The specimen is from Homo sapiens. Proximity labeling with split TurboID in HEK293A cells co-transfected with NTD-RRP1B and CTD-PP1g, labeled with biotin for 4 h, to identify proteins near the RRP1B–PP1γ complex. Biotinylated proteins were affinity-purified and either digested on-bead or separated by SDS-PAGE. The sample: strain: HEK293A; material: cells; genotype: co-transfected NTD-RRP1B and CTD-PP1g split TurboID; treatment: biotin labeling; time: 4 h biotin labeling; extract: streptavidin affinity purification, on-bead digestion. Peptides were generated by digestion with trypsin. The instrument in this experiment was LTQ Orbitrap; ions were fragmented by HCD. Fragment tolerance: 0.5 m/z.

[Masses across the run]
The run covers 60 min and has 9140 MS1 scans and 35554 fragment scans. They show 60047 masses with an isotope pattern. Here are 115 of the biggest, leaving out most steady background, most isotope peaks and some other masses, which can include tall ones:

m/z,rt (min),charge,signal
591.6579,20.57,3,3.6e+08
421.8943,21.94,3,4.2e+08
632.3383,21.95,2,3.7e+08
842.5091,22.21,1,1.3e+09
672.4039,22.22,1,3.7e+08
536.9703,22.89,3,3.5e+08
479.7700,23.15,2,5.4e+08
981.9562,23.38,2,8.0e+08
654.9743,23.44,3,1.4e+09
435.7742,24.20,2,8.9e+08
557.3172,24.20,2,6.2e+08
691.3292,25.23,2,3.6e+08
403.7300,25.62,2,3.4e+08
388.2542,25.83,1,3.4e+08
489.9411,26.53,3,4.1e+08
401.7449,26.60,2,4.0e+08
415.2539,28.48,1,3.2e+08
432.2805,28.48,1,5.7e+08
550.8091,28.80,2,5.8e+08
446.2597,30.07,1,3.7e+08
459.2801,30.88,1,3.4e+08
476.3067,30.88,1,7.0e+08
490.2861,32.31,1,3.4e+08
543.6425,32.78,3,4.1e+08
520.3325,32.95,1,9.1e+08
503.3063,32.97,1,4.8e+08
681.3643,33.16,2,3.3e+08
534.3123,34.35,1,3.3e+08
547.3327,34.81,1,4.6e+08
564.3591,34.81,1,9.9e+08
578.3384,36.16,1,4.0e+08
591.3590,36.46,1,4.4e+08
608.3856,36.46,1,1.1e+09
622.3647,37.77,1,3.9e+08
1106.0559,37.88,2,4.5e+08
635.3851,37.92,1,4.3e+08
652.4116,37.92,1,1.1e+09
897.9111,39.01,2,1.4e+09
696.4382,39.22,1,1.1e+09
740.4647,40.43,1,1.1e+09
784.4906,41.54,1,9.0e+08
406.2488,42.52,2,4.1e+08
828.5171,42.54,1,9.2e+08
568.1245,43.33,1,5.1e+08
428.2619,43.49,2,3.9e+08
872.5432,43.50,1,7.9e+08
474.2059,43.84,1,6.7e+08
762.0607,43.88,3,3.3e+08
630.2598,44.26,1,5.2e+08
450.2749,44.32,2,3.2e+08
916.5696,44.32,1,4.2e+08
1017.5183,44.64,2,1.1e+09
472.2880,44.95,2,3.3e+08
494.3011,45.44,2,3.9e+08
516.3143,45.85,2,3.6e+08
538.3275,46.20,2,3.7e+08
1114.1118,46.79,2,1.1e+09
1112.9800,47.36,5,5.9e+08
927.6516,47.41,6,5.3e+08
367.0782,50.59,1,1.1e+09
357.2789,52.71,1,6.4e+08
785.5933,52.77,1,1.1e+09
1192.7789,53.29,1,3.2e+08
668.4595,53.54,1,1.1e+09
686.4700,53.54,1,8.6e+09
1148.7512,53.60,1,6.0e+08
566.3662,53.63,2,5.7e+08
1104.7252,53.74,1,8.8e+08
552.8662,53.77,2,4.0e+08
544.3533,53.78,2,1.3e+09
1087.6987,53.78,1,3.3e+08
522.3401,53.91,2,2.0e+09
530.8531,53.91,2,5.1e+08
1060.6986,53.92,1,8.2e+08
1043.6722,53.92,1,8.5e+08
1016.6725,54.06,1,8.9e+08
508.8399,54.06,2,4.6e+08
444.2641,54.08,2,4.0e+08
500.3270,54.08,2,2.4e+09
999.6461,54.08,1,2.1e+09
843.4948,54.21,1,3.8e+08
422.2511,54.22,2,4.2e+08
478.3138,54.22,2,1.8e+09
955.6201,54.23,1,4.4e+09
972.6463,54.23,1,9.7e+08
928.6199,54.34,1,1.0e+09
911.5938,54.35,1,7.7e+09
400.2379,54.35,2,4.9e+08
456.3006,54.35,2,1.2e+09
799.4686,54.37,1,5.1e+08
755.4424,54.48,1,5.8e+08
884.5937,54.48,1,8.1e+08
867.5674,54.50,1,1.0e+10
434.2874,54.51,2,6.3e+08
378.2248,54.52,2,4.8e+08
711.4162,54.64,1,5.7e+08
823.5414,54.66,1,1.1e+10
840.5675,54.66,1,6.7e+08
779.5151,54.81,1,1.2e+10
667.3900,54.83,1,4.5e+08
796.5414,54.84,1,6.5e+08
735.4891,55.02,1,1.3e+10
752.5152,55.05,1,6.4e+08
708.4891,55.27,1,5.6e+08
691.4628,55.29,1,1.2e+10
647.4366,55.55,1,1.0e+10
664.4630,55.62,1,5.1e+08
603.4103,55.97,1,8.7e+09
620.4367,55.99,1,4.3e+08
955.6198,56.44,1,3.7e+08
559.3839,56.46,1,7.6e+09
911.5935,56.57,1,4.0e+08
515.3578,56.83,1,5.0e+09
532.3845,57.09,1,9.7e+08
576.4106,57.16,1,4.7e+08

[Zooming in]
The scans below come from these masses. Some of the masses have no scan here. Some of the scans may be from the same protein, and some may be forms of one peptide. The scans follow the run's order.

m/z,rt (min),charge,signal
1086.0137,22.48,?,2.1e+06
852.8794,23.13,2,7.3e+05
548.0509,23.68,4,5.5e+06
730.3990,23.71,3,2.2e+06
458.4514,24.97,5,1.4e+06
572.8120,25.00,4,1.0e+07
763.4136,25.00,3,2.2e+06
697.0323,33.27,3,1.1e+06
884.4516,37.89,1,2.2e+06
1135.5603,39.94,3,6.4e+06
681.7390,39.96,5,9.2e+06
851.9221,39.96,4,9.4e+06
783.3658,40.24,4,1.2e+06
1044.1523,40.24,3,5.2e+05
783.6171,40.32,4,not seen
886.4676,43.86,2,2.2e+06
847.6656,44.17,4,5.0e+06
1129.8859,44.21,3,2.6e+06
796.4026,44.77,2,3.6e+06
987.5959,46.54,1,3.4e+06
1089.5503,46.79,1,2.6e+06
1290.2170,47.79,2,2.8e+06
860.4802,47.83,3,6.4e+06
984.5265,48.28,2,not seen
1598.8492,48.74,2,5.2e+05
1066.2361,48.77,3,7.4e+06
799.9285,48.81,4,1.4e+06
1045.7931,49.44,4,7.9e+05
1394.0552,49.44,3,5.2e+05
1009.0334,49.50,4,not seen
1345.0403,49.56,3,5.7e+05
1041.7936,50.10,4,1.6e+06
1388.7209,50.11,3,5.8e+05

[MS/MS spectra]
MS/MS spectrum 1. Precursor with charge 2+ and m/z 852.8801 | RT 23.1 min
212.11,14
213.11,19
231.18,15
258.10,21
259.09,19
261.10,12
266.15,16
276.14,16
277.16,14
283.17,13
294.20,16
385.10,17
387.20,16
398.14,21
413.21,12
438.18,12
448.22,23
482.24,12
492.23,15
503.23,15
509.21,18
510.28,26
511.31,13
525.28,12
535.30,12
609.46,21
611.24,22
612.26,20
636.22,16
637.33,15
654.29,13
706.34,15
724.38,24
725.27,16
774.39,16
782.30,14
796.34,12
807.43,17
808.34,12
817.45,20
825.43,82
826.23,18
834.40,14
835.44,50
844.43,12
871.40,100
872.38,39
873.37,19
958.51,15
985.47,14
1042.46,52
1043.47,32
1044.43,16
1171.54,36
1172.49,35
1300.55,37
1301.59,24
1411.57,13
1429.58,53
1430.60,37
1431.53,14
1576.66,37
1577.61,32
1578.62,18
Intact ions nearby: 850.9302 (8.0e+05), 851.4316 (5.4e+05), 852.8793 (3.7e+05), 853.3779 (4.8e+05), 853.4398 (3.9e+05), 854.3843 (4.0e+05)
Sequence: KFEEEGNPYYSS[Formyl]AR [0.45] / KFEEEGNPYYS[Formyl]SAR [0.45]
The fragments leave the site open.
Protein: Methylcrotonoyl-CoA carboxylase beta chain, mitochondrial (MCCC2, Q9HCC0)
Peak identities, assuming the first: 258.10 [b2-H2O], 276.14 [b2], 387.20 [b3-H2O], 448.22 [y4], 611.24 [y5], 774.39 [y6], 834.40 [b7], 871.40 [y7], 872.38 [y7 isotope], 985.47 [y8], 1042.46 [y9], 1043.47 [y9 isotope], 1171.54 [y10], 1300.55 [y11], 1301.59 [y11 isotope], 1411.57 [y12-H2O], 1429.58 [y12], 1430.60 [y12 isotope], 1576.66 [y13], 1577.61 [y13 isotope]

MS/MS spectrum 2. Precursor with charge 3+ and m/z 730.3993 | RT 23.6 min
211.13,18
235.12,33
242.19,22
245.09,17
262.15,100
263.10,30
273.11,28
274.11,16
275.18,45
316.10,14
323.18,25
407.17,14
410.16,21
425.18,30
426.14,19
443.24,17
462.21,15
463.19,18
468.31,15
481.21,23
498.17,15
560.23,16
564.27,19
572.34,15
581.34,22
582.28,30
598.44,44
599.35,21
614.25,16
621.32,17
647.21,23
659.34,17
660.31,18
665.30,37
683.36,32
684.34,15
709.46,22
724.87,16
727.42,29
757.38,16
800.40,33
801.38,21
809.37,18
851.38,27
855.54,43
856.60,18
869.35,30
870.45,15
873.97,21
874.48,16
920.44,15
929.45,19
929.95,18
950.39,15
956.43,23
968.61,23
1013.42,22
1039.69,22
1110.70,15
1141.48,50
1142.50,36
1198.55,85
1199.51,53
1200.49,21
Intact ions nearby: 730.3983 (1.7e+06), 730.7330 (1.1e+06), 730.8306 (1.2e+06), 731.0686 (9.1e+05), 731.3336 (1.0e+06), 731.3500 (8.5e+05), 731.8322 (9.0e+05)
Sequence: EGKQFSSADEAALKEPIIKK [0.99]
Protein: Methylcrotonoyl-CoA carboxylase beta chain, mitochondrial (MCCC2, Q9HCC0)
Peak identities: 275.18 [y2], 425.18 [b4-H2O], 443.24 [b4], 572.34 [b5-H2O], 581.34 [y5-NH3], 598.44 [y5], 599.35 [y5 isotope], 660.31 [b6-NH3], 709.46 [y6-H2O], 727.42 [y6], 757.38 [y14++], 800.40 [y15++], 855.54 [y7], 856.60 [y7 isotope], 873.97 [y16++], 950.39 [b9], 968.61 [y8], 1039.69 [y9], 1110.70 [y10]

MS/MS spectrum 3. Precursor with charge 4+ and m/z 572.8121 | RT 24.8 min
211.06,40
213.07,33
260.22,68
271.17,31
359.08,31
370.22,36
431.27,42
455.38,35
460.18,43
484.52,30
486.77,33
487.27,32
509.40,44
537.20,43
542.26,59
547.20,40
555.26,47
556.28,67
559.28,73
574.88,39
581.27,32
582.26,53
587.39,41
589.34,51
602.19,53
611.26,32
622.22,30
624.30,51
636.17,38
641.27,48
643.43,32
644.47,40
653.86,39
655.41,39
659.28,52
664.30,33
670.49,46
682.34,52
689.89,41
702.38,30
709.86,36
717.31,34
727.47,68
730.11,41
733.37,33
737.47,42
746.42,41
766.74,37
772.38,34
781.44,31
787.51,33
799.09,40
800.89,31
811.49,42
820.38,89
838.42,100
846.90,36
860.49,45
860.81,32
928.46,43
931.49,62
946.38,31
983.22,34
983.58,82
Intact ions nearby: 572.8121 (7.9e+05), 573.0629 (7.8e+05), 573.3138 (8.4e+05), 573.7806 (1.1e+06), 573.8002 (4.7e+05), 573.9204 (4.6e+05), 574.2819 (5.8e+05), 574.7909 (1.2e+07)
Sequence: AREGKQFSSADEAALKEPIIK [0.90]
Protein: Methylcrotonoyl-CoA carboxylase beta chain, mitochondrial (MCCC2, Q9HCC0)
Peak identities: 260.22 [y2], 542.26 [b5], 556.28 [y10++], 589.34 [b11++], 653.86 [b12++], 670.49 [b6], 727.47 [y6], 781.44 [b15++]

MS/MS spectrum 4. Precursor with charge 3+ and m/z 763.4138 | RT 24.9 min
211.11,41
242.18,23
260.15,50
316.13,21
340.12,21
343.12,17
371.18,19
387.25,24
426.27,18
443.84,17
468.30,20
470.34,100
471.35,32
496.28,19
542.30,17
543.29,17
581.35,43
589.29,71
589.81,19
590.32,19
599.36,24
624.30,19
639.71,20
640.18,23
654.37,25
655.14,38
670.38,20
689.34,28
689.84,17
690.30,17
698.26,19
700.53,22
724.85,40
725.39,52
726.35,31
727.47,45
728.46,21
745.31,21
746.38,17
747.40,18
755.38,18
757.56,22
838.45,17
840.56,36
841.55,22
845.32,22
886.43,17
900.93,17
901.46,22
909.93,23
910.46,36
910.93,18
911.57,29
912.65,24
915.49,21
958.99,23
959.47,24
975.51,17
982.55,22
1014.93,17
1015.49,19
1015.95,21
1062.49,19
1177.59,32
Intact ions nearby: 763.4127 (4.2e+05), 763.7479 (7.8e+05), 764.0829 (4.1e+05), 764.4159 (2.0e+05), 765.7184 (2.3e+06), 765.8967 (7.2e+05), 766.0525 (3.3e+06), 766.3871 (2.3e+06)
The same neutral mass as scan 3, in a different charge state and at about the same time. The peaks in common include that scan's b5, b6, b11++, y2 and y6.
Sequence: AREGKQFSSADEAALKEPIIK [0.99]
Protein: Methylcrotonoyl-CoA carboxylase beta chain, mitochondrial (MCCC2, Q9HCC0)
Peak identities: 211.11 [b2-NH3], 242.18 [y2-H2O], 260.15 [y2], 340.12 [b3-NH3], 470.34 [y4], 471.35 [y4 isotope], 496.28 [b9++], 542.30 [b5], 589.29 [b11++], 599.36 [y5], 670.38 [b6], 689.34 [b13++], 724.85 [b14++], 727.47 [y6], 728.46 [y6 isotope], 757.56 [p-H2O+++], 840.56 [y7], 841.55 [y7 isotope], 886.43 [b8-H2O], 900.93 [b17-H2O++], 909.93 [b17++], 911.57 [y8], 982.55 [y9], 1015.49 [b19++], 1062.49 [b10], 1177.59 [b11]

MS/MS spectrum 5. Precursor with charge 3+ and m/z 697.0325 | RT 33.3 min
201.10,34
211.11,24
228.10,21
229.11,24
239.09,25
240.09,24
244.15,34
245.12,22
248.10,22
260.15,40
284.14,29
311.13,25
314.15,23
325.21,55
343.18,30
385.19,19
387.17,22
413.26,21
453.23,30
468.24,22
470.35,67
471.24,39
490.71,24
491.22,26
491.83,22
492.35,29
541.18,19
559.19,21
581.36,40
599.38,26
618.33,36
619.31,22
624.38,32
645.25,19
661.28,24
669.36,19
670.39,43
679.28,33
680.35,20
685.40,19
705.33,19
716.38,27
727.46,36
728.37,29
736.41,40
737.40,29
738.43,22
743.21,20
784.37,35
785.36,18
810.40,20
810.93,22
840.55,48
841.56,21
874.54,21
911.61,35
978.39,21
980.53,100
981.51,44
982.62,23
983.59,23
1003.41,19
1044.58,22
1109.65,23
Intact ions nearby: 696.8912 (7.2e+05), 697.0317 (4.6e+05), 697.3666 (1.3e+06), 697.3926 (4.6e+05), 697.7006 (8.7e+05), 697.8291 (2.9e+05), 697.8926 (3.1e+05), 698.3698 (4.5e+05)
Against scan 3, the neutral mass is about 199.14 Da lighter. Recurring here: that scan's y2 and y6. Shifted by that mass: scan 3's b5 to 343.18 (b3 here).
Sequence: [Formyl]-EGKQFSSADEAALKEPIIK [0.85]
Protein: Methylcrotonoyl-CoA carboxylase beta chain, mitochondrial (MCCC2, Q9HCC0)
Peak identities: 260.15 [y2], 325.21 [b3-H2O], 343.18 [b3], 453.23 [b4-H2O or y4-NH3], 470.35 [y4], 599.38 [y5], 618.33 [b5], 705.33 [b6], 727.46 [y6], 736.41 [y14++], 810.40 [b15++ or y15++], 840.55 [y7], 841.56 [y7 isotope], 911.61 [y8], 978.39 [b9]

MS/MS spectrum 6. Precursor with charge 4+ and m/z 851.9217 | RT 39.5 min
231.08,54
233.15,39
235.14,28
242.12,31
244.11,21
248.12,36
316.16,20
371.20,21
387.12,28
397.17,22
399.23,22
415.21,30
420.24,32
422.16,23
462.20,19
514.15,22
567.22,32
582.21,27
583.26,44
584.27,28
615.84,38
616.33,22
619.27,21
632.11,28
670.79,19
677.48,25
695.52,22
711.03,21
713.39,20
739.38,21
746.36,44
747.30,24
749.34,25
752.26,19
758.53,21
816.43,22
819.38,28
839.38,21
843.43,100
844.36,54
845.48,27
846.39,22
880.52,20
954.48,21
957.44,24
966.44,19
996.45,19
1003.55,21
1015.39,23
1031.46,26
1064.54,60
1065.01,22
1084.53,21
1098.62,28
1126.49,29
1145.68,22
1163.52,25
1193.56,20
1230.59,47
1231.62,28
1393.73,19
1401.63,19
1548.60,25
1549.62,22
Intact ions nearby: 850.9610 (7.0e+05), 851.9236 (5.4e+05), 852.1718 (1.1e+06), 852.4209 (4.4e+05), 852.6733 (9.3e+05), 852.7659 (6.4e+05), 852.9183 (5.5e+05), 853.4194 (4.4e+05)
Sequence: QFSSADEAALKEPIIKKFEEEGNPYYSSAR [0.90]
Protein: Methylcrotonoyl-CoA carboxylase beta chain, mitochondrial (MCCC2, Q9HCC0)
Peak identities: 248.12 [a2], 316.16 [y3-NH3], 420.24 [y4], 422.16 [y7++ or a4], 583.26 [y5], 619.27 [b6-NH3], 746.36 [y6], 747.30 [y6 isotope], 819.38 [b8-NH3], 843.43 [y7], 844.36 [y7 isotope], 957.44 [y8], 996.45 [y9-H2O], 1064.54 [y18++], 1126.49 [y10-NH3], 1193.56 [y20++], 1401.63 [y12], 1548.60 [y13], 1549.62 [y13 isotope]

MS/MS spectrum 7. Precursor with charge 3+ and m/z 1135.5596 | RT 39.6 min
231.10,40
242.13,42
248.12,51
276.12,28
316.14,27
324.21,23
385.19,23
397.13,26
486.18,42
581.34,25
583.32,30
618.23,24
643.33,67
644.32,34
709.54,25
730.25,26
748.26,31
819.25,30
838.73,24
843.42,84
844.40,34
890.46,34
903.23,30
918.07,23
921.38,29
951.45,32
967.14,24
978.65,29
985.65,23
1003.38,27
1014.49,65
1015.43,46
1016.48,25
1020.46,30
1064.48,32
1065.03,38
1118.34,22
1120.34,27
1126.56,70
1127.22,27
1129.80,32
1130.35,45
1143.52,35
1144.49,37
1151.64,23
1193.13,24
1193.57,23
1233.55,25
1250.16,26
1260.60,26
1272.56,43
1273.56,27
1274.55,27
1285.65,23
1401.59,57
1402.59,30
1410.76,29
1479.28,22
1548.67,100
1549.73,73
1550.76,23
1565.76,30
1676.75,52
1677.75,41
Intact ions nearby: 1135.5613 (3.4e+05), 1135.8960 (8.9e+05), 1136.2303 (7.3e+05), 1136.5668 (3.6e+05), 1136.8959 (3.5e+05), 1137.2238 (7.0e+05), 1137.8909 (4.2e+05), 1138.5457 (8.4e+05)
Same neutral mass as scan 6, at another charge and at about the same time. Shared peaks include that scan's y5, y7, y12, y13, y18++ and y20++.
Sequence: QFSSADEAALKEPIIKKFEEEGNPYYSSAR [0.90]
Protein: Methylcrotonoyl-CoA carboxylase beta chain, mitochondrial (MCCC2, Q9HCC0)
Peak identities: 248.12 [a2], 276.12 [b2], 316.14 [y3-NH3], 583.32 [y5], 618.23 [b6-H2O], 748.26 [b7-NH3], 843.42 [y7], 844.40 [y7 isotope], 903.23 [y15++], 1003.38 [b10-NH3], 1014.49 [y9], 1015.43 [y9 isotope], 1020.46 [b10], 1065.03 [y18++], 1129.80 [p-H2O+++], 1143.52 [y10], 1193.13 [y20++], 1260.60 [b12-NH3], 1272.56 [y11], 1273.56 [y11 isotope], 1285.65 [y22++], 1401.59 [y12], 1402.59 [y12 isotope], 1548.67 [y13], 1549.73 [y13 isotope], 1565.76 [y28++], 1676.75 [y14], 1677.75 [y14 isotope]

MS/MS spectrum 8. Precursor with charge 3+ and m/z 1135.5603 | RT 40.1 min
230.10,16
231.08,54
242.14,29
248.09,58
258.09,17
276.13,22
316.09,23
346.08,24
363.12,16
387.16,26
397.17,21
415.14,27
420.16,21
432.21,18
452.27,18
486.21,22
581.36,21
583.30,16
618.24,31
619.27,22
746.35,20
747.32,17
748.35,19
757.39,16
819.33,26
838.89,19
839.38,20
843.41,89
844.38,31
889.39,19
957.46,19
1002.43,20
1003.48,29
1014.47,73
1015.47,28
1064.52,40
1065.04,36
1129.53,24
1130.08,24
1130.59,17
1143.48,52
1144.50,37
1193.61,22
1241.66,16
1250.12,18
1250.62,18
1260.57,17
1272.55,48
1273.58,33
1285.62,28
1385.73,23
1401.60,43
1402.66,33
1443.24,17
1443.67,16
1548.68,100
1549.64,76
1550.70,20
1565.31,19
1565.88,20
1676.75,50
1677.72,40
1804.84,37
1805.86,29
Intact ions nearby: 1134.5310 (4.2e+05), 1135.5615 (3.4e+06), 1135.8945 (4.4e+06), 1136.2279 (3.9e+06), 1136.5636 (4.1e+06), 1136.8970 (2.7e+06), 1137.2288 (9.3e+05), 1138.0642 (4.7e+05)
The same neutral mass as scan 6, at another charge. Shared peaks include that scan's y4, y5, y6, y7, y8, y12, y13 and y18++.
Sequence: QFSSADEAALKEPIIKKFEEEGNPYYSSAR [0.99]
Protein: Methylcrotonoyl-CoA carboxylase beta chain, mitochondrial (MCCC2, Q9HCC0)
Peak identities: 248.09 [a2], 258.09 [b2-H2O], 276.13 [b2], 316.09 [y3-NH3], 346.08 [b3-NH3], 363.12 [b3], 420.16 [y4], 432.21 [b4-H2O], 583.30 [y5], 618.24 [b6-H2O], 746.35 [y6], 748.35 [b7-NH3], 819.33 [b8-NH3], 839.38 [y14++], 843.41 [y7], 844.38 [y7 isotope], 889.39 [b9-H2O], 957.46 [y8], 1002.43 [b10-H2O or b18++], 1003.48 [b10-NH3], 1014.47 [y9], 1015.47 [y9 isotope], 1064.52 [y18++], 1143.48 [y10], 1144.50 [y10 isotope], 1250.12 [y21++], 1260.57 [b12-NH3], 1272.55 [y11], 1273.58 [y11 isotope], 1285.62 [y22++], 1401.60 [y12], 1402.66 [y12 isotope], 1548.68 [y13], 1549.64 [y13 isotope], 1565.31 [y28++], 1676.75 [y14], 1677.72 [y14 isotope], 1804.84 [y15], 1805.86 [y15 isotope]

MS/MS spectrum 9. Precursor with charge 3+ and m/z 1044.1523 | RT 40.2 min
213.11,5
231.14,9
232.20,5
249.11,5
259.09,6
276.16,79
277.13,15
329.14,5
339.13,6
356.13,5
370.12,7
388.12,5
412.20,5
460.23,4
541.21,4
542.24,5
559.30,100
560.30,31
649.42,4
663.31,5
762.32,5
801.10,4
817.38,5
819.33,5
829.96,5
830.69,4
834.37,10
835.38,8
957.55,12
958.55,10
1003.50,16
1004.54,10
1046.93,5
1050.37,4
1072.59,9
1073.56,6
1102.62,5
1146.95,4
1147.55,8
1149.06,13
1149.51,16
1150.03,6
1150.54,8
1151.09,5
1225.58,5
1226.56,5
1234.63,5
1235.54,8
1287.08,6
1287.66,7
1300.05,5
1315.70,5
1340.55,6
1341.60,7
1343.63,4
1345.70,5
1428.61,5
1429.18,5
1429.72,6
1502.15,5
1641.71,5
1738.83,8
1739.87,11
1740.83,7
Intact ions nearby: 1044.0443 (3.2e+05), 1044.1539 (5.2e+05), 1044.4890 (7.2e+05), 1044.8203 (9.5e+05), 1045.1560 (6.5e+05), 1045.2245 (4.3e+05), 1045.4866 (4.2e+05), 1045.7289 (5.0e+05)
Sequence: KFEEEGNPYYSSARVWDDGIIDPADTR [0.90]
Protein: Methylcrotonoyl-CoA carboxylase beta chain, mitochondrial (MCCC2, Q9HCC0)
Peak identities: 276.16 [y2 or b2], 388.12 [b3-NH3], 541.21 [y5-H2O], 542.24 [y5-NH3], 559.30 [y5], 560.30 [y5 isotope], 663.31 [b5], 817.38 [b7-NH3], 829.96 [b14++], 834.37 [b7], 957.55 [y9], 1072.59 [y10], 1073.56 [y10 isotope], 1149.51 [y20++], 1225.58 [y22-H2O++], 1234.63 [y22++], 1502.15 [y26++], 1641.71 [b14-NH3], 1739.87 [b15-H2O]

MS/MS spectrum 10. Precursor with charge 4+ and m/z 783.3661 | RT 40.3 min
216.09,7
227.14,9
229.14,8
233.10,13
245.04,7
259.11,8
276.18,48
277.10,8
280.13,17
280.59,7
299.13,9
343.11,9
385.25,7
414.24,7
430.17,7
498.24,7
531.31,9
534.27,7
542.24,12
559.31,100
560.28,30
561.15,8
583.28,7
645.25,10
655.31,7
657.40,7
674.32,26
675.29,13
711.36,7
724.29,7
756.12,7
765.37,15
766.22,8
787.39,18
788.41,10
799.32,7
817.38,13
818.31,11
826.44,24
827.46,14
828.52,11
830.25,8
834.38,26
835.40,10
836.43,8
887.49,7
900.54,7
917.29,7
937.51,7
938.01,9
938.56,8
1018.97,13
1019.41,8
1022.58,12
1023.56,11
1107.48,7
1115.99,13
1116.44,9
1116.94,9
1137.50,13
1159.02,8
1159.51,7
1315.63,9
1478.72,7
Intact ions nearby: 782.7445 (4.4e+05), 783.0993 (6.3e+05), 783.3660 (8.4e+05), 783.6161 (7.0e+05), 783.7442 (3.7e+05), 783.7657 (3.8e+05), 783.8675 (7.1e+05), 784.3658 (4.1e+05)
Same neutral mass as scan 9, at another charge and at about the same time. Shared peaks include scan 9's b7, b14++ and y5.
Sequence: KFEEEGNPYYSSARVWDDGIIDPADTR [0.90]
Protein: Methylcrotonoyl-CoA carboxylase beta chain, mitochondrial (MCCC2, Q9HCC0)
Peak identities: 276.18 [y2 or b2], 280.13 [y5++], 534.27 [b4], 542.24 [y5-NH3], 559.31 [y5], 560.28 [y5 isotope], 645.25 [b5-H2O], 674.32 [y6], 675.29 [y6 isotope], 787.39 [y7], 788.41 [y7 isotope], 817.38 [b7-NH3], 830.25 [b14++], 834.38 [b7], 835.40 [b7 isotope], 900.54 [y8], 937.51 [y17++], 1018.97 [y18++], 1115.99 [b19++], 1478.72 [b26++]

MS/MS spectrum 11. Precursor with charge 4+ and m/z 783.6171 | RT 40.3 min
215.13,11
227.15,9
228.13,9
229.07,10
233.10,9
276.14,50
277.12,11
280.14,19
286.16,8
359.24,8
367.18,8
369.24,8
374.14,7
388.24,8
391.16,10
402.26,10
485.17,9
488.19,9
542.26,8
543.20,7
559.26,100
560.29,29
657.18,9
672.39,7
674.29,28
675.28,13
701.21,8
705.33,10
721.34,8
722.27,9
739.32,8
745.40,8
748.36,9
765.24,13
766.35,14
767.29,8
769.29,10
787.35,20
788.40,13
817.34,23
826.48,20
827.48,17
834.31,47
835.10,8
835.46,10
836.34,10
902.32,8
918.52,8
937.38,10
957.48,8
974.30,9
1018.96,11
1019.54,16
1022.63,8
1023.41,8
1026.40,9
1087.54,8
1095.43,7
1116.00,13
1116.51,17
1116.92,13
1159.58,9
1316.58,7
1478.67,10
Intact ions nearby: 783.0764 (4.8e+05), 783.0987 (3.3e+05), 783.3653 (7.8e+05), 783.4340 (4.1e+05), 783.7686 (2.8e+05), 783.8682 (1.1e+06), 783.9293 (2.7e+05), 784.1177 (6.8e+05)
Sequence: KFEEEGNPYYSSARVWDDGIIDPADTR via the M+1 peak [0.99]
Protein: Methylcrotonoyl-CoA carboxylase beta chain, mitochondrial (MCCC2, Q9HCC0)
Peak identities: 276.14 [y2 or b2], 280.14 [y5++], 374.14 [y3-NH3], 388.24 [b3-NH3], 391.16 [y3], 542.26 [y5-NH3], 559.26 [y5], 560.29 [y5 isotope], 674.29 [y6], 675.28 [y6 isotope], 766.35 [y20+++], 769.29 [y7-H2O], 787.35 [y7], 788.40 [y7 isotope], 817.34 [b7-NH3], 834.31 [b7], 937.38 [y17++], 957.48 [y9], 1018.96 [y18++], 1087.54 [b18++], 1116.00 [b19++], 1316.58 [a11], 1478.67 [b26++]

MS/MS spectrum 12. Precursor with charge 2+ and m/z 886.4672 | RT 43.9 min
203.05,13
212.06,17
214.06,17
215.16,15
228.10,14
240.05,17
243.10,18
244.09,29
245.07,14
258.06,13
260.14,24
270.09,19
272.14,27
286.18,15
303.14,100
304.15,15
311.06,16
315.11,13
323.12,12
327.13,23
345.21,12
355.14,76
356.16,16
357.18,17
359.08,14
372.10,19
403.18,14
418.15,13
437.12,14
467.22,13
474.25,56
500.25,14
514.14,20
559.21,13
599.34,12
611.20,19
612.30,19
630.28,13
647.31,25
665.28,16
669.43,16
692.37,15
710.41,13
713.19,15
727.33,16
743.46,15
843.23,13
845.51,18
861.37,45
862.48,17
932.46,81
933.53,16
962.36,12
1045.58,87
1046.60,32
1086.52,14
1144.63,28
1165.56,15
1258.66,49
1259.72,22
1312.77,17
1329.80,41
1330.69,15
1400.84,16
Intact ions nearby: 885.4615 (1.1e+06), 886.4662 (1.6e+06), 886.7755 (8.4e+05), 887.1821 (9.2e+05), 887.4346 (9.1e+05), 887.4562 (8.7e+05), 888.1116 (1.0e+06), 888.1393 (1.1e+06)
Sequence: GGEQAANVLATITKDQR [0.99]
Protein: Methylcrotonoyl-CoA carboxylase beta chain, mitochondrial (MCCC2, Q9HCC0)
Peak identities: 244.09 [b3], 303.14 [y2], 355.14 [b4-NH3], 356.16 [b4-NH3 isotope], 372.10 [b4], 418.15 [y3], 514.14 [b6], 611.20 [b7-NH3], 630.28 [y5-NH3 or y11++], 647.31 [y5], 727.33 [b8], 861.37 [y7], 862.48 [y7 isotope], 932.46 [y8], 933.53 [y8 isotope], 1045.58 [y9], 1046.60 [y9 isotope], 1144.63 [y10], 1258.66 [y11], 1259.72 [y11 isotope], 1329.80 [y12], 1330.69 [y12 isotope], 1400.84 [y13]

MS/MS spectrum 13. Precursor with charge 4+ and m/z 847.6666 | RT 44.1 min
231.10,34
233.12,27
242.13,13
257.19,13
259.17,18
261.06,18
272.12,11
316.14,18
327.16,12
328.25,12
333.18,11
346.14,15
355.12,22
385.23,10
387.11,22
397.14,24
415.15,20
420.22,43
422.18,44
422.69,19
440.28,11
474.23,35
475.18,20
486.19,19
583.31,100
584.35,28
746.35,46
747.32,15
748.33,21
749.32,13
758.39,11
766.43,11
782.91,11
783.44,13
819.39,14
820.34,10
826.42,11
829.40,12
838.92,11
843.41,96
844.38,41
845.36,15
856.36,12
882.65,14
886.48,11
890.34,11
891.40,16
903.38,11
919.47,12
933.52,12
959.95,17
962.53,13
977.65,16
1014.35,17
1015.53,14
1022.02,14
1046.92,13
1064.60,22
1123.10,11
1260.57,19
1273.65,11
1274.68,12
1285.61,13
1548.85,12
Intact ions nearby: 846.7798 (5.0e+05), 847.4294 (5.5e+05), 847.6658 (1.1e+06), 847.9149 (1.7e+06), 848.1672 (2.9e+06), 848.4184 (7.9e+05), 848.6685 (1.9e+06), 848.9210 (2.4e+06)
Compared with scan 7, this peptide measures about 17.02 Da lighter. Recurring here: scan 7's y5, y7, y9, y15++, y18++ and y22++. Moved by the same mass: scan 7's b2 to 259.17.
Sequence: [Gln->pyro-Glu]-QFSSADEAALKEPIIKKFEEEGNPYYSSAR [0.99]
Protein: Methylcrotonoyl-CoA carboxylase beta chain, mitochondrial (MCCC2, Q9HCC0)
Peak identities: 231.10 [a2], 242.13 [b2-NH3], 259.17 [b2], 316.14 [y3-NH3], 333.18 [y3], 346.14 [b3], 415.15 [b4-H2O], 420.22 [y4], 422.18 [y7++], 486.19 [b5-H2O], 583.31 [y5], 584.35 [y5 isotope], 746.35 [y6], 747.32 [y6 isotope], 748.33 [b7], 749.32 [b7 isotope], 783.44 [b15-H2O++], 819.39 [b8], 826.42 [y7-NH3], 838.92 [y14++], 843.41 [y7], 844.38 [y7 isotope], 856.36 [b16++], 890.34 [b9], 903.38 [y15++], 959.95 [y16++], 1014.35 [y9], 1064.60 [y18++], 1123.10 [b20++], 1260.57 [b12], 1285.61 [y22++]

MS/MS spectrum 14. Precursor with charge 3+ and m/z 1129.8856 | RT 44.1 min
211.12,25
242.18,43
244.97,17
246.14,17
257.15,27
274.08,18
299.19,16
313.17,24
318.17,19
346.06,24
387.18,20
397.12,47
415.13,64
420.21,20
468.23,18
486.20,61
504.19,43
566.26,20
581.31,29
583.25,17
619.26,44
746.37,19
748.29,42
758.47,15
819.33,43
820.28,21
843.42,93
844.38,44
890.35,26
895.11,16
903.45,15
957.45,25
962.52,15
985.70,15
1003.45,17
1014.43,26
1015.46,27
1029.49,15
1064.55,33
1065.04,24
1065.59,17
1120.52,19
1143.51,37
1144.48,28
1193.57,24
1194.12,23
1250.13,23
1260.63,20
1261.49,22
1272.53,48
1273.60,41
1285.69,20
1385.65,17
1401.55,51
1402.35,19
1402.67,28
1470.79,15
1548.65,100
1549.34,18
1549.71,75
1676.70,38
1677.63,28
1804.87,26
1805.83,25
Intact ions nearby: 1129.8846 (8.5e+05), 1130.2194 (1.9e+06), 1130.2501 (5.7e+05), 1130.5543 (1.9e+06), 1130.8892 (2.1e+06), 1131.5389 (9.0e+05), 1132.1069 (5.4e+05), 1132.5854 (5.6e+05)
The same neutral mass as scan 13, at another charge and at about the same time. Shared peaks include that scan's b9, b12, y4, y5, y6, y7, y9 and y18++.
Sequence: [Gln->pyro-Glu]-QFSSADEAALKEPIIKKFEEEGNPYYSSAR [0.99]
Protein: Methylcrotonoyl-CoA carboxylase beta chain, mitochondrial (MCCC2, Q9HCC0)
Peak identities: 246.14 [y2], 318.17 [a3], 346.06 [b3], 415.13 [b4-H2O], 420.21 [y4], 486.20 [b5-H2O], 504.19 [b5], 566.26 [y5-NH3 or b11++], 583.25 [y5], 619.26 [b6], 746.37 [y6], 748.29 [b7], 819.33 [b8], 820.28 [b8 isotope], 843.42 [y7], 844.38 [y7 isotope], 890.35 [b9], 957.45 [y8], 962.52 [y25+++], 1003.45 [b10], 1014.43 [y9], 1064.55 [y18++], 1120.52 [y19-NH3++ or y19-H2O++], 1143.51 [y10], 1144.48 [y10 isotope], 1193.57 [y20++], 1250.13 [y21++], 1260.63 [b12], 1272.53 [y11], 1273.60 [y11 isotope], 1385.65 [y24++], 1401.55 [y12], 1402.35 [y12 isotope], 1470.79 [b14], 1548.65 [y13], 1676.70 [y14], 1677.63 [y14 isotope], 1804.87 [y15], 1805.83 [y15 isotope]

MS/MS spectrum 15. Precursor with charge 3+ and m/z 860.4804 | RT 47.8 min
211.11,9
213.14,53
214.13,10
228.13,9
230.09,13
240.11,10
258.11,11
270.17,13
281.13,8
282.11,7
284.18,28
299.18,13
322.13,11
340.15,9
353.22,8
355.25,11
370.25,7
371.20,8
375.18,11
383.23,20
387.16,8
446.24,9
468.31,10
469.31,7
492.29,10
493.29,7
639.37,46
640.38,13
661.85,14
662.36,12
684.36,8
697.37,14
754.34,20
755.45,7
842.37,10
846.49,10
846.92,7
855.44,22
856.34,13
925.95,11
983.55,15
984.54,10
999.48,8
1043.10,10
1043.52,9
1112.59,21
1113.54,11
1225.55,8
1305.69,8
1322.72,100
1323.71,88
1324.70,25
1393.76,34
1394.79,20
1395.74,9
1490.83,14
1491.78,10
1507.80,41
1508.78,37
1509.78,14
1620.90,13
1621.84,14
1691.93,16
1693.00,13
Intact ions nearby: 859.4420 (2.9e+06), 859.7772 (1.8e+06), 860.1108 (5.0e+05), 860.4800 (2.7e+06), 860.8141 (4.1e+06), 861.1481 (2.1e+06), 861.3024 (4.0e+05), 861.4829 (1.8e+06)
Sequence: LVLGLSFSAALNAPIEKTDFGIFR [0.99]
Protein: Methylcrotonoyl-CoA carboxylase beta chain, mitochondrial (MCCC2, Q9HCC0)
Peak identities: 213.14 [b2], 322.13 [y2], 355.25 [a4], 383.23 [b4], 468.31 [a5], 492.29 [y4], 639.37 [y5], 640.38 [y5 isotope], 661.85 [y11++], 697.37 [y12++], 754.34 [y6 or y13++], 846.49 [y15++], 855.44 [y7], 856.34 [y7 isotope], 925.95 [y17++], 983.55 [y8], 984.54 [y8 isotope], 999.48 [y18++], 1112.59 [y9], 1113.54 [y9 isotope], 1225.55 [y10], 1305.69 [y11-NH3], 1322.72 [y11], 1323.71 [y11 isotope], 1393.76 [y12], 1394.79 [y12 isotope], 1507.80 [y13], 1508.78 [y13 isotope], 1620.90 [y14], 1621.84 [y14 isotope], 1691.93 [y15], 1693.00 [y15 isotope]

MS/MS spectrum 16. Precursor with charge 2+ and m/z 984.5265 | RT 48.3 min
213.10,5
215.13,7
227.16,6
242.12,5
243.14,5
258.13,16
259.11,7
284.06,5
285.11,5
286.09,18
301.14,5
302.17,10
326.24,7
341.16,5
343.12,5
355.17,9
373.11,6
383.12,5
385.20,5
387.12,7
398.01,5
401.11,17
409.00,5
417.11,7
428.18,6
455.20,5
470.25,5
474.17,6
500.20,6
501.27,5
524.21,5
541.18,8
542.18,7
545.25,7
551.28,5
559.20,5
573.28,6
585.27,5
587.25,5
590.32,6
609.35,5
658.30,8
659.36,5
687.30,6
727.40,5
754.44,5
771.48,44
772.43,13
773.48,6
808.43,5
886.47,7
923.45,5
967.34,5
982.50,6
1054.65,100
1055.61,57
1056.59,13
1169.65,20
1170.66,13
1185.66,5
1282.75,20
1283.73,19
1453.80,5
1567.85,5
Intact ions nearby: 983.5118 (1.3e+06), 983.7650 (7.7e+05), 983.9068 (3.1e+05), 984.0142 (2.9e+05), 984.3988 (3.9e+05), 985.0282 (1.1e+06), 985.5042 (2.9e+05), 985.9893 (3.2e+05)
Sequence: VWDDGIIDPADTRLVLGL [0.98]
Protein: Methylcrotonoyl-CoA carboxylase beta chain, mitochondrial (MCCC2, Q9HCC0)
Peak identities: 258.13 [a2], 285.11 [y3-NH3], 286.09 [b2], 302.17 [y3], 373.11 [a3], 383.12 [b3-H2O], 401.11 [b3], 545.25 [a5], 573.28 [b5], 585.27 [y11++], 658.30 [a6], 754.44 [y7-NH3], 771.48 [y7], 772.43 [y7 isotope], 1054.65 [y10], 1055.61 [y10 isotope], 1169.65 [y11], 1170.66 [y11 isotope], 1282.75 [y12], 1283.73 [y12 isotope]

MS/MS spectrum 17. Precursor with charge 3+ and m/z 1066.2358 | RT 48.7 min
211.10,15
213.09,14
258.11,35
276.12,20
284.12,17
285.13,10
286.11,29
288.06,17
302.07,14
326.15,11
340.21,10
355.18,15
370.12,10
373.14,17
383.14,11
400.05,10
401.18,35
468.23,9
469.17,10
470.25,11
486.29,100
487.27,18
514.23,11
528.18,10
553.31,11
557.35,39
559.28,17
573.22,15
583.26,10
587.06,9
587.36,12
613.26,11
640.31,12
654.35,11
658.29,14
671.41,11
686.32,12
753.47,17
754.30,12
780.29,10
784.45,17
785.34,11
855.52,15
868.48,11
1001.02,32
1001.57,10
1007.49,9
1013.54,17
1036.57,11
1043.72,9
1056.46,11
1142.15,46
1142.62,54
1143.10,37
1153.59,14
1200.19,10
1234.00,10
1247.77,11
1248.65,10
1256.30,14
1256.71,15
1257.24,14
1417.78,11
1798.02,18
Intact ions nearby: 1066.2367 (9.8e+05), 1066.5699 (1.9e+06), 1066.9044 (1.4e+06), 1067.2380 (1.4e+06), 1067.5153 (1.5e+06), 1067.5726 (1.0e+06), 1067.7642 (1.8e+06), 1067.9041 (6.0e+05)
Relative to scan 16, this peptide measures about 1228.65 Da heavier. Recurring here: that scan's b2, b3 and b5.
Sequence: VWDDGIIDPADTRLVLGLSFSAALNAPIEK [0.99]
Protein: Methylcrotonoyl-CoA carboxylase beta chain, mitochondrial (MCCC2, Q9HCC0)
Peak identities: 258.11 [a2], 276.12 [y2], 286.11 [b2], 373.14 [a3], 383.14 [b3-H2O], 401.18 [b3], 468.23 [y4-H2O], 469.17 [y4-NH3], 486.29 [y4], 487.27 [y4 isotope], 557.35 [y5], 573.22 [b5], 654.35 [y6-NH3], 658.29 [a6], 671.41 [y6], 686.32 [b6], 784.45 [y7], 855.52 [y8], 1001.02 [y19++], 1013.54 [y10], 1142.62 [y22++], 1247.77 [y12 or y24-NH3++], 1256.30 [y24++], 1417.78 [y14]

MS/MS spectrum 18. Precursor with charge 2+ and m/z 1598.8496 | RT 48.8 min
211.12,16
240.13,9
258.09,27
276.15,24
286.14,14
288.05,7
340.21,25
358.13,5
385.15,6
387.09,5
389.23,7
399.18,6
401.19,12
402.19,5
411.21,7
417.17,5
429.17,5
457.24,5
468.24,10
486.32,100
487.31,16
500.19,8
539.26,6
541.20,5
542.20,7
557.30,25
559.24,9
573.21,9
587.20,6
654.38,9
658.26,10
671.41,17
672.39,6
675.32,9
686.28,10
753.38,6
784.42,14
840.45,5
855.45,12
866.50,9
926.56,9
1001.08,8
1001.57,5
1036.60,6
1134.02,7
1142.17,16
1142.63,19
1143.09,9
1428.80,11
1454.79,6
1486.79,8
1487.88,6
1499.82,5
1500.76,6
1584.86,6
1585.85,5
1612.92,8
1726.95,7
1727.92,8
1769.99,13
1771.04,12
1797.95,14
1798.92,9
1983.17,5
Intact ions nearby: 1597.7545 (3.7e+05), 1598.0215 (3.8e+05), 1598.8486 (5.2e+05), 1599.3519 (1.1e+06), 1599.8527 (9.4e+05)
Same neutral mass as scan 17, at another charge and at about the same time. Recurring here: that scan's b6, y2, y4, y5, y6, y7, y8 and y22++.
Sequence: VWDDGIIDPADTRLVLGLSFSAALNAPIEK [0.90]
Protein: Methylcrotonoyl-CoA carboxylase beta chain, mitochondrial (MCCC2, Q9HCC0)
Peak identities: 258.09 [a2 or y2-H2O], 276.15 [y2], 286.14 [b2], 389.23 [y3], 401.19 [b3], 468.24 [y4-H2O], 486.32 [y4], 487.31 [y4 isotope], 539.26 [y5-H2O], 557.30 [y5], 573.21 [b5], 654.38 [y6-NH3], 658.26 [a6], 671.41 [y6], 672.39 [y6 isotope], 686.28 [b6], 784.42 [y7], 855.45 [y8], 926.56 [y9], 1142.17 [y22++], 1454.79 [b13], 1612.92 [y16-NH3], 1983.17 [y19-NH3]

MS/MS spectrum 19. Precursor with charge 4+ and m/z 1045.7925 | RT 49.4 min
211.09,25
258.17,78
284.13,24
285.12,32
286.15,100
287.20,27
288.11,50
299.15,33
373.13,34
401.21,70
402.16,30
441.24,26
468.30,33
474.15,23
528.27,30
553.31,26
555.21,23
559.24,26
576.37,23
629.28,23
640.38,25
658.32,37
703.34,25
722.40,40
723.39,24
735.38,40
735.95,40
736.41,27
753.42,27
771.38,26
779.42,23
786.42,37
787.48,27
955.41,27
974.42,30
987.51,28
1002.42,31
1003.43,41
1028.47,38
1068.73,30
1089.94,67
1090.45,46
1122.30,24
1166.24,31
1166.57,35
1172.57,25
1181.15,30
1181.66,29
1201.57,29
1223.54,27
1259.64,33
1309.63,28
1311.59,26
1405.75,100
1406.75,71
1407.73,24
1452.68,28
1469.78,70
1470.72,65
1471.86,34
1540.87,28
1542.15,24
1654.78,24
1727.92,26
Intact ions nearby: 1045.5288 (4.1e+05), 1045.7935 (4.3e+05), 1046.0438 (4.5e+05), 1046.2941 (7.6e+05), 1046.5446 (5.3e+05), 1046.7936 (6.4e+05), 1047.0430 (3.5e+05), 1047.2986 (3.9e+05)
Relative to scan 17, this peptide measures about 983.46 Da heavier. The peaks in common include that scan's b2 and b3. Shifted by that mass: scan 17's y2 to 1259.64 (y10 here), y4 to 1469.78 (y12 here), y5 to 1540.87 (y13 here), y6 to 1654.78 (y14 here).
Sequence: VWDDGIIDPADTRLVLGLSFSAALNAPIEKTDFGIFRM[Oxidation] [0.90]
Protein: Methylcrotonoyl-CoA carboxylase beta chain, mitochondrial (MCCC2, Q9HCC0)
Peak identities: 258.17 [a2], 286.15 [b2], 373.13 [a3], 401.21 [b3], 555.21 [b5-H2O], 735.38 [y12++], 771.38 [a7 or y13++], 786.42 [y6], 1002.42 [y8], 1089.94 [y30+++], 1172.57 [y21++], 1181.66 [b33+++], 1201.57 [y22++], 1259.64 [y10], 1469.78 [y12], 1470.72 [y12 isotope], 1540.87 [y13], 1654.78 [y14]

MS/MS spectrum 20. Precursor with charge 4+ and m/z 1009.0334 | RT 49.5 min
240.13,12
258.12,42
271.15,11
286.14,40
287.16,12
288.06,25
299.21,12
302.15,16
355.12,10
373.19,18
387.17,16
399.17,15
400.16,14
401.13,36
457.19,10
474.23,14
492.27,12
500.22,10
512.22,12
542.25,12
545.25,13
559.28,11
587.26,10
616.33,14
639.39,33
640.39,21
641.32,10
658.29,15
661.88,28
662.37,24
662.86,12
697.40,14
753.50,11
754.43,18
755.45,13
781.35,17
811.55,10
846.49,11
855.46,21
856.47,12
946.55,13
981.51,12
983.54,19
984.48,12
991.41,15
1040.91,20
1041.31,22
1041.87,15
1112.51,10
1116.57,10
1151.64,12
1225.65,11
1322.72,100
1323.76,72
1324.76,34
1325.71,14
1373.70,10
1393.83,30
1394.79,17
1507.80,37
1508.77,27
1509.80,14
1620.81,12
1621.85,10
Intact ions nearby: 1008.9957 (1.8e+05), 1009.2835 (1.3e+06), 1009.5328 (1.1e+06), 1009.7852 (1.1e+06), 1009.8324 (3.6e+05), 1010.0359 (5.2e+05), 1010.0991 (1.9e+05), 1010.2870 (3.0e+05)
Relative to scan 17, the neutral mass is about 836.42 Da heavier. Recurring here: scan 17's b2 and b3. Shifted by that mass: that scan's y2 to 1112.51 (y9 here), y4 to 1322.72 (y11 here), y5 to 1393.83 (y12 here), y6 to 1507.80 (y13 here), y7 to 1620.81 (y14 here).
Sequence: VWDDGIIDPADTRLVLGLSFSAALNAPIEKTDFGIFR [0.99]
Protein: Methylcrotonoyl-CoA carboxylase beta chain, mitochondrial (MCCC2, Q9HCC0)
Peak identities: 258.12 [a2], 286.14 [b2], 373.19 [a3], 401.13 [b3], 474.23 [y4-H2O], 492.27 [y4], 545.25 [a5], 639.39 [y5], 658.29 [a6], 661.88 [y11++], 697.40 [y12++], 754.43 [y6], 781.35 [b7-H2O], 846.49 [y15++], 855.46 [y7], 856.47 [y7 isotope], 946.55 [y26+++], 983.54 [y8], 984.48 [y8 isotope], 1040.91 [y29+++], 1112.51 [y9], 1225.65 [y10], 1322.72 [y11], 1323.76 [y11 isotope], 1393.83 [y12], 1394.79 [y12 isotope], 1507.80 [y13], 1508.77 [y13 isotope], 1620.81 [y14], 1621.85 [y14 isotope]

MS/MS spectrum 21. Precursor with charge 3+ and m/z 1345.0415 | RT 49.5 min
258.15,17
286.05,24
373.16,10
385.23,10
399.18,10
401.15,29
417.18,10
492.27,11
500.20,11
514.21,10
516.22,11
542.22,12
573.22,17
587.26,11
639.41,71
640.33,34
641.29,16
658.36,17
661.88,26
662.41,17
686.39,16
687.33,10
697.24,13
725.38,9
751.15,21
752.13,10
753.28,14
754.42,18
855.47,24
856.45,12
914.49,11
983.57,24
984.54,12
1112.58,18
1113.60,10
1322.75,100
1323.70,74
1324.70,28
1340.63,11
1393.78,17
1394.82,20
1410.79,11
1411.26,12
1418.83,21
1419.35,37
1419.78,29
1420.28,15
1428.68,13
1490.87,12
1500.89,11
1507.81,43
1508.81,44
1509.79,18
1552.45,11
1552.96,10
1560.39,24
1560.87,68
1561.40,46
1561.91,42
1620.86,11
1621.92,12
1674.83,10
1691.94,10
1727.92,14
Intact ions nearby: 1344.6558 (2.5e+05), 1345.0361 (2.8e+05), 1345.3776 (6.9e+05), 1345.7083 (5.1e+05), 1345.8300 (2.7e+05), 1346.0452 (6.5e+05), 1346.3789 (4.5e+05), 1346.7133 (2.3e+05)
The same neutral mass as scan 20, at another charge and at about the same time. Recurring here: that scan's y7, y8, y9, y11, y11++, y12, y13 and y14.
Sequence: VWDDGIIDPADTRLVLGLSFSAALNAPIEKTDFGIFR [0.99]
Protein: Methylcrotonoyl-CoA carboxylase beta chain, mitochondrial (MCCC2, Q9HCC0)
Peak identities: 258.15 [a2], 286.05 [b2], 373.16 [a3], 401.15 [b3], 492.27 [y4 or y8++], 516.22 [b4], 573.22 [b5], 639.41 [y5], 640.33 [y5 isotope], 658.36 [a6], 661.88 [y11++], 686.39 [b6], 754.42 [y6], 855.47 [y7], 856.45 [y7 isotope], 914.49 [b8], 983.57 [y8], 984.54 [y8 isotope], 1112.58 [y9], 1113.60 [y9 isotope], 1322.75 [y11], 1323.70 [y11 isotope], 1393.78 [y12], 1418.83 [y26++], 1490.87 [y13-NH3], 1507.81 [y13], 1508.81 [y13 isotope], 1560.39 [y29++], 1620.86 [y14], 1621.92 [y14 isotope], 1674.83 [y31++ or y15-NH3], 1691.94 [y15]

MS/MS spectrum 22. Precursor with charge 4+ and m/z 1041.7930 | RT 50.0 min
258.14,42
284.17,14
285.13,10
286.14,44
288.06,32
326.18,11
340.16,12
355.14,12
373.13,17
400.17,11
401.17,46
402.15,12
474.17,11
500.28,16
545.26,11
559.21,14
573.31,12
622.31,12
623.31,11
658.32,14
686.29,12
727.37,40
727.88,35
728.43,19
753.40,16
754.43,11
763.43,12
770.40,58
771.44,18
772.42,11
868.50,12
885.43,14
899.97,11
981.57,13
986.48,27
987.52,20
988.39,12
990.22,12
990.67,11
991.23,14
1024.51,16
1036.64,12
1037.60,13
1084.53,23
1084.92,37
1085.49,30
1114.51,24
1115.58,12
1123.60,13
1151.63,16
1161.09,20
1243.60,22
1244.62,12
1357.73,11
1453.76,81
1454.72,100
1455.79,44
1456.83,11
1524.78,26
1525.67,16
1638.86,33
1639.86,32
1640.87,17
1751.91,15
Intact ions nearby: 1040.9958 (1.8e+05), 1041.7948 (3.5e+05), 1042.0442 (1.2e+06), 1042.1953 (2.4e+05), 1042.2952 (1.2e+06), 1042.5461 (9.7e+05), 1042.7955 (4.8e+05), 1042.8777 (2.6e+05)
Against scan 19, this peptide measures about 16.00 Da lighter. Shared peaks include that scan's b2 and b3. Moved by the same mass, divided by the ion's charge: that scan's y6 to 770.40, y8 to 986.48, y10 to 1243.60, y12 to 1453.76, y12++ to 727.37.
Sequence: VWDDGIIDPADTRLVLGLSFSAALNAPIEKTDFGIFRM [0.90]
Protein: Methylcrotonoyl-CoA carboxylase beta chain, mitochondrial (MCCC2, Q9HCC0)
Peak identities: 258.14 [a2], 286.14 [b2], 288.06 [y2-H2O], 373.13 [a3], 401.17 [b3], 402.15 [b3 isotope], 545.26 [a5], 573.31 [b5], 622.31 [y10++], 623.31 [y5], 658.32 [a6], 686.29 [b6], 727.37 [y12++], 727.88 [b13++], 753.40 [y6-NH3], 770.40 [y6], 771.44 [y6 isotope], 885.43 [y7], 986.48 [y8], 987.52 [y8 isotope], 991.23 [y18++], 1037.60 [p-H2O++++], 1084.53 [y30+++ or b20-NH3++], 1114.51 [y9], 1115.58 [y9 isotope], 1243.60 [y10], 1244.62 [y10 isotope], 1453.76 [y12], 1454.72 [b13], 1455.79 [b13 isotope], 1524.78 [y13], 1525.67 [y13 isotope], 1638.86 [y14], 1639.86 [y14 isotope], 1751.91 [y15]

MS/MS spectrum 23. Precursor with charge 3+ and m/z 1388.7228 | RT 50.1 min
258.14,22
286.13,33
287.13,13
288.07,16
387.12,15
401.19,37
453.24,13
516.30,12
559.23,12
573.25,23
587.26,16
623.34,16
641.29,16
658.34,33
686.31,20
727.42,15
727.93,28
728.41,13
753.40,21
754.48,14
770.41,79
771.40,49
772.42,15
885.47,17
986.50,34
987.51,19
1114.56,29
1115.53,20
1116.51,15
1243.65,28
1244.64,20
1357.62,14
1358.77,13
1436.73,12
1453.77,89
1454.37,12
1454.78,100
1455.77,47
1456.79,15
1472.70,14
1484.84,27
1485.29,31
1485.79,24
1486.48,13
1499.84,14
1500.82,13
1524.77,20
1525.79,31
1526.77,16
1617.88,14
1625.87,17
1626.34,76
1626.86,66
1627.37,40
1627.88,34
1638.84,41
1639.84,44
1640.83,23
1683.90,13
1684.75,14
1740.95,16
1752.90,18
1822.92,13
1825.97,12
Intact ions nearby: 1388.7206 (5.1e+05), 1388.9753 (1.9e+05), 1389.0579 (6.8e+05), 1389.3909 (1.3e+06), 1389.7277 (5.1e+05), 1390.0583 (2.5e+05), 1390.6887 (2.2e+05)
Same neutral mass as scan 22, in a different charge state and at about the same time. Recurring here: scan 22's y7, y8, y9, y10, y12, y12++, y13 and y14.
Sequence: VWDDGIIDPADTRLVLGLSFSAALNAPIEKTDFGIFRM [0.90]
Protein: Methylcrotonoyl-CoA carboxylase beta chain, mitochondrial (MCCC2, Q9HCC0)
Peak identities: 258.14 [a2], 286.13 [b2], 288.07 [y2-H2O], 401.19 [b3], 453.24 [y3], 516.30 [b4], 573.25 [b5], 623.34 [y5], 658.34 [a6], 686.31 [b6], 727.42 [y12++], 753.40 [y6-NH3], 770.41 [y6], 771.40 [y6 isotope], 885.47 [y7], 986.50 [y8], 987.51 [y8 isotope], 1114.56 [y9], 1115.53 [y9 isotope], 1243.65 [y10], 1244.64 [y10 isotope], 1436.73 [b13-H2O or y12-NH3], 1453.77 [y12], 1454.78 [b13], 1455.77 [b13 isotope], 1524.77 [y13], 1525.79 [b29++], 1626.34 [y30++], 1638.84 [y14], 1639.84 [y14 isotope], 1822.92 [y16]

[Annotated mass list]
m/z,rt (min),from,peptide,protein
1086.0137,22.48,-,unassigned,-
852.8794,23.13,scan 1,KFEEEGNPYYSS[Formyl]AR (site uncertain),MCCC2
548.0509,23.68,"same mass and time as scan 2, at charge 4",EGKQFSSADEAALKEPIIKK,MCCC2
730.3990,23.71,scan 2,EGKQFSSADEAALKEPIIKK,MCCC2
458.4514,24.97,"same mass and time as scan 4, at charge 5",AREGKQFSSADEAALKEPIIK,MCCC2
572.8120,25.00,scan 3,AREGKQFSSADEAALKEPIIK,MCCC2
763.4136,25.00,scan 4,AREGKQFSSADEAALKEPIIK,MCCC2
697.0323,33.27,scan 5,[Formyl]-EGKQFSSADEAALKEPIIK,MCCC2
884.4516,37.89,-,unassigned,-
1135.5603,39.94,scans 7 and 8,QFSSADEAALKEPIIKKFEEEGNPYYSSAR,MCCC2
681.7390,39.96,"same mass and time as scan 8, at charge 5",QFSSADEAALKEPIIKKFEEEGNPYYSSAR,MCCC2
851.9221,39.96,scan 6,QFSSADEAALKEPIIKKFEEEGNPYYSSAR,MCCC2
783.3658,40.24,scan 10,KFEEEGNPYYSSARVWDDGIIDPADTR,MCCC2
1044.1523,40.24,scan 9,KFEEEGNPYYSSARVWDDGIIDPADTR,MCCC2
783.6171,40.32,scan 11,KFEEEGNPYYSSARVWDDGIIDPADTR via the M+1 peak,MCCC2
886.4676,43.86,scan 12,GGEQAANVLATITKDQR,MCCC2
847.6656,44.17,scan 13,[Gln->pyro-Glu]-QFSSADEAALKEPIIKKFEEEGNPYYSSAR,MCCC2
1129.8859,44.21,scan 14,[Gln->pyro-Glu]-QFSSADEAALKEPIIKKFEEEGNPYYSSAR,MCCC2
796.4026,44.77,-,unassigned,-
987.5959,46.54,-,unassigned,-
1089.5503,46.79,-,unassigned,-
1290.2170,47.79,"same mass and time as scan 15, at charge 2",LVLGLSFSAALNAPIEKTDFGIFR,MCCC2
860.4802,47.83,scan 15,LVLGLSFSAALNAPIEKTDFGIFR,MCCC2
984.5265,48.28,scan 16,VWDDGIIDPADTRLVLGL,MCCC2
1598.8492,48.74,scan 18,VWDDGIIDPADTRLVLGLSFSAALNAPIEK,MCCC2
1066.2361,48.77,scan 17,VWDDGIIDPADTRLVLGLSFSAALNAPIEK,MCCC2
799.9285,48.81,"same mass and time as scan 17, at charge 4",VWDDGIIDPADTRLVLGLSFSAALNAPIEK,MCCC2
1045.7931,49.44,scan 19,VWDDGIIDPADTRLVLGLSFSAALNAPIEKTDFGIFRM[Oxidation],MCCC2
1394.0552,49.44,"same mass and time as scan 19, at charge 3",VWDDGIIDPADTRLVLGLSFSAALNAPIEKTDFGIFRM[Oxidation],MCCC2
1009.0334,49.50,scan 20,VWDDGIIDPADTRLVLGLSFSAALNAPIEKTDFGIFR,MCCC2
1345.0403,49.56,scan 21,VWDDGIIDPADTRLVLGLSFSAALNAPIEKTDFGIFR,MCCC2
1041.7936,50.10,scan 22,VWDDGIIDPADTRLVLGLSFSAALNAPIEKTDFGIFRM,MCCC2
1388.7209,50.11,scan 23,VWDDGIIDPADTRLVLGLSFSAALNAPIEKTDFGIFRM,MCCC2

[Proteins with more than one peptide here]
- Scans 1, 2, 3, 4, 5, 6, 7, 8, 9, 10, 11, 12, 13, 14, 15, 16, 17, 18, 19, 20, 21, 22 and 23: 12 peptides of Methylcrotonoyl-CoA carboxylase beta chain, mitochondrial (MCCC2, Q9HCC0). These scans cover residues 474-563 of its 563 residues.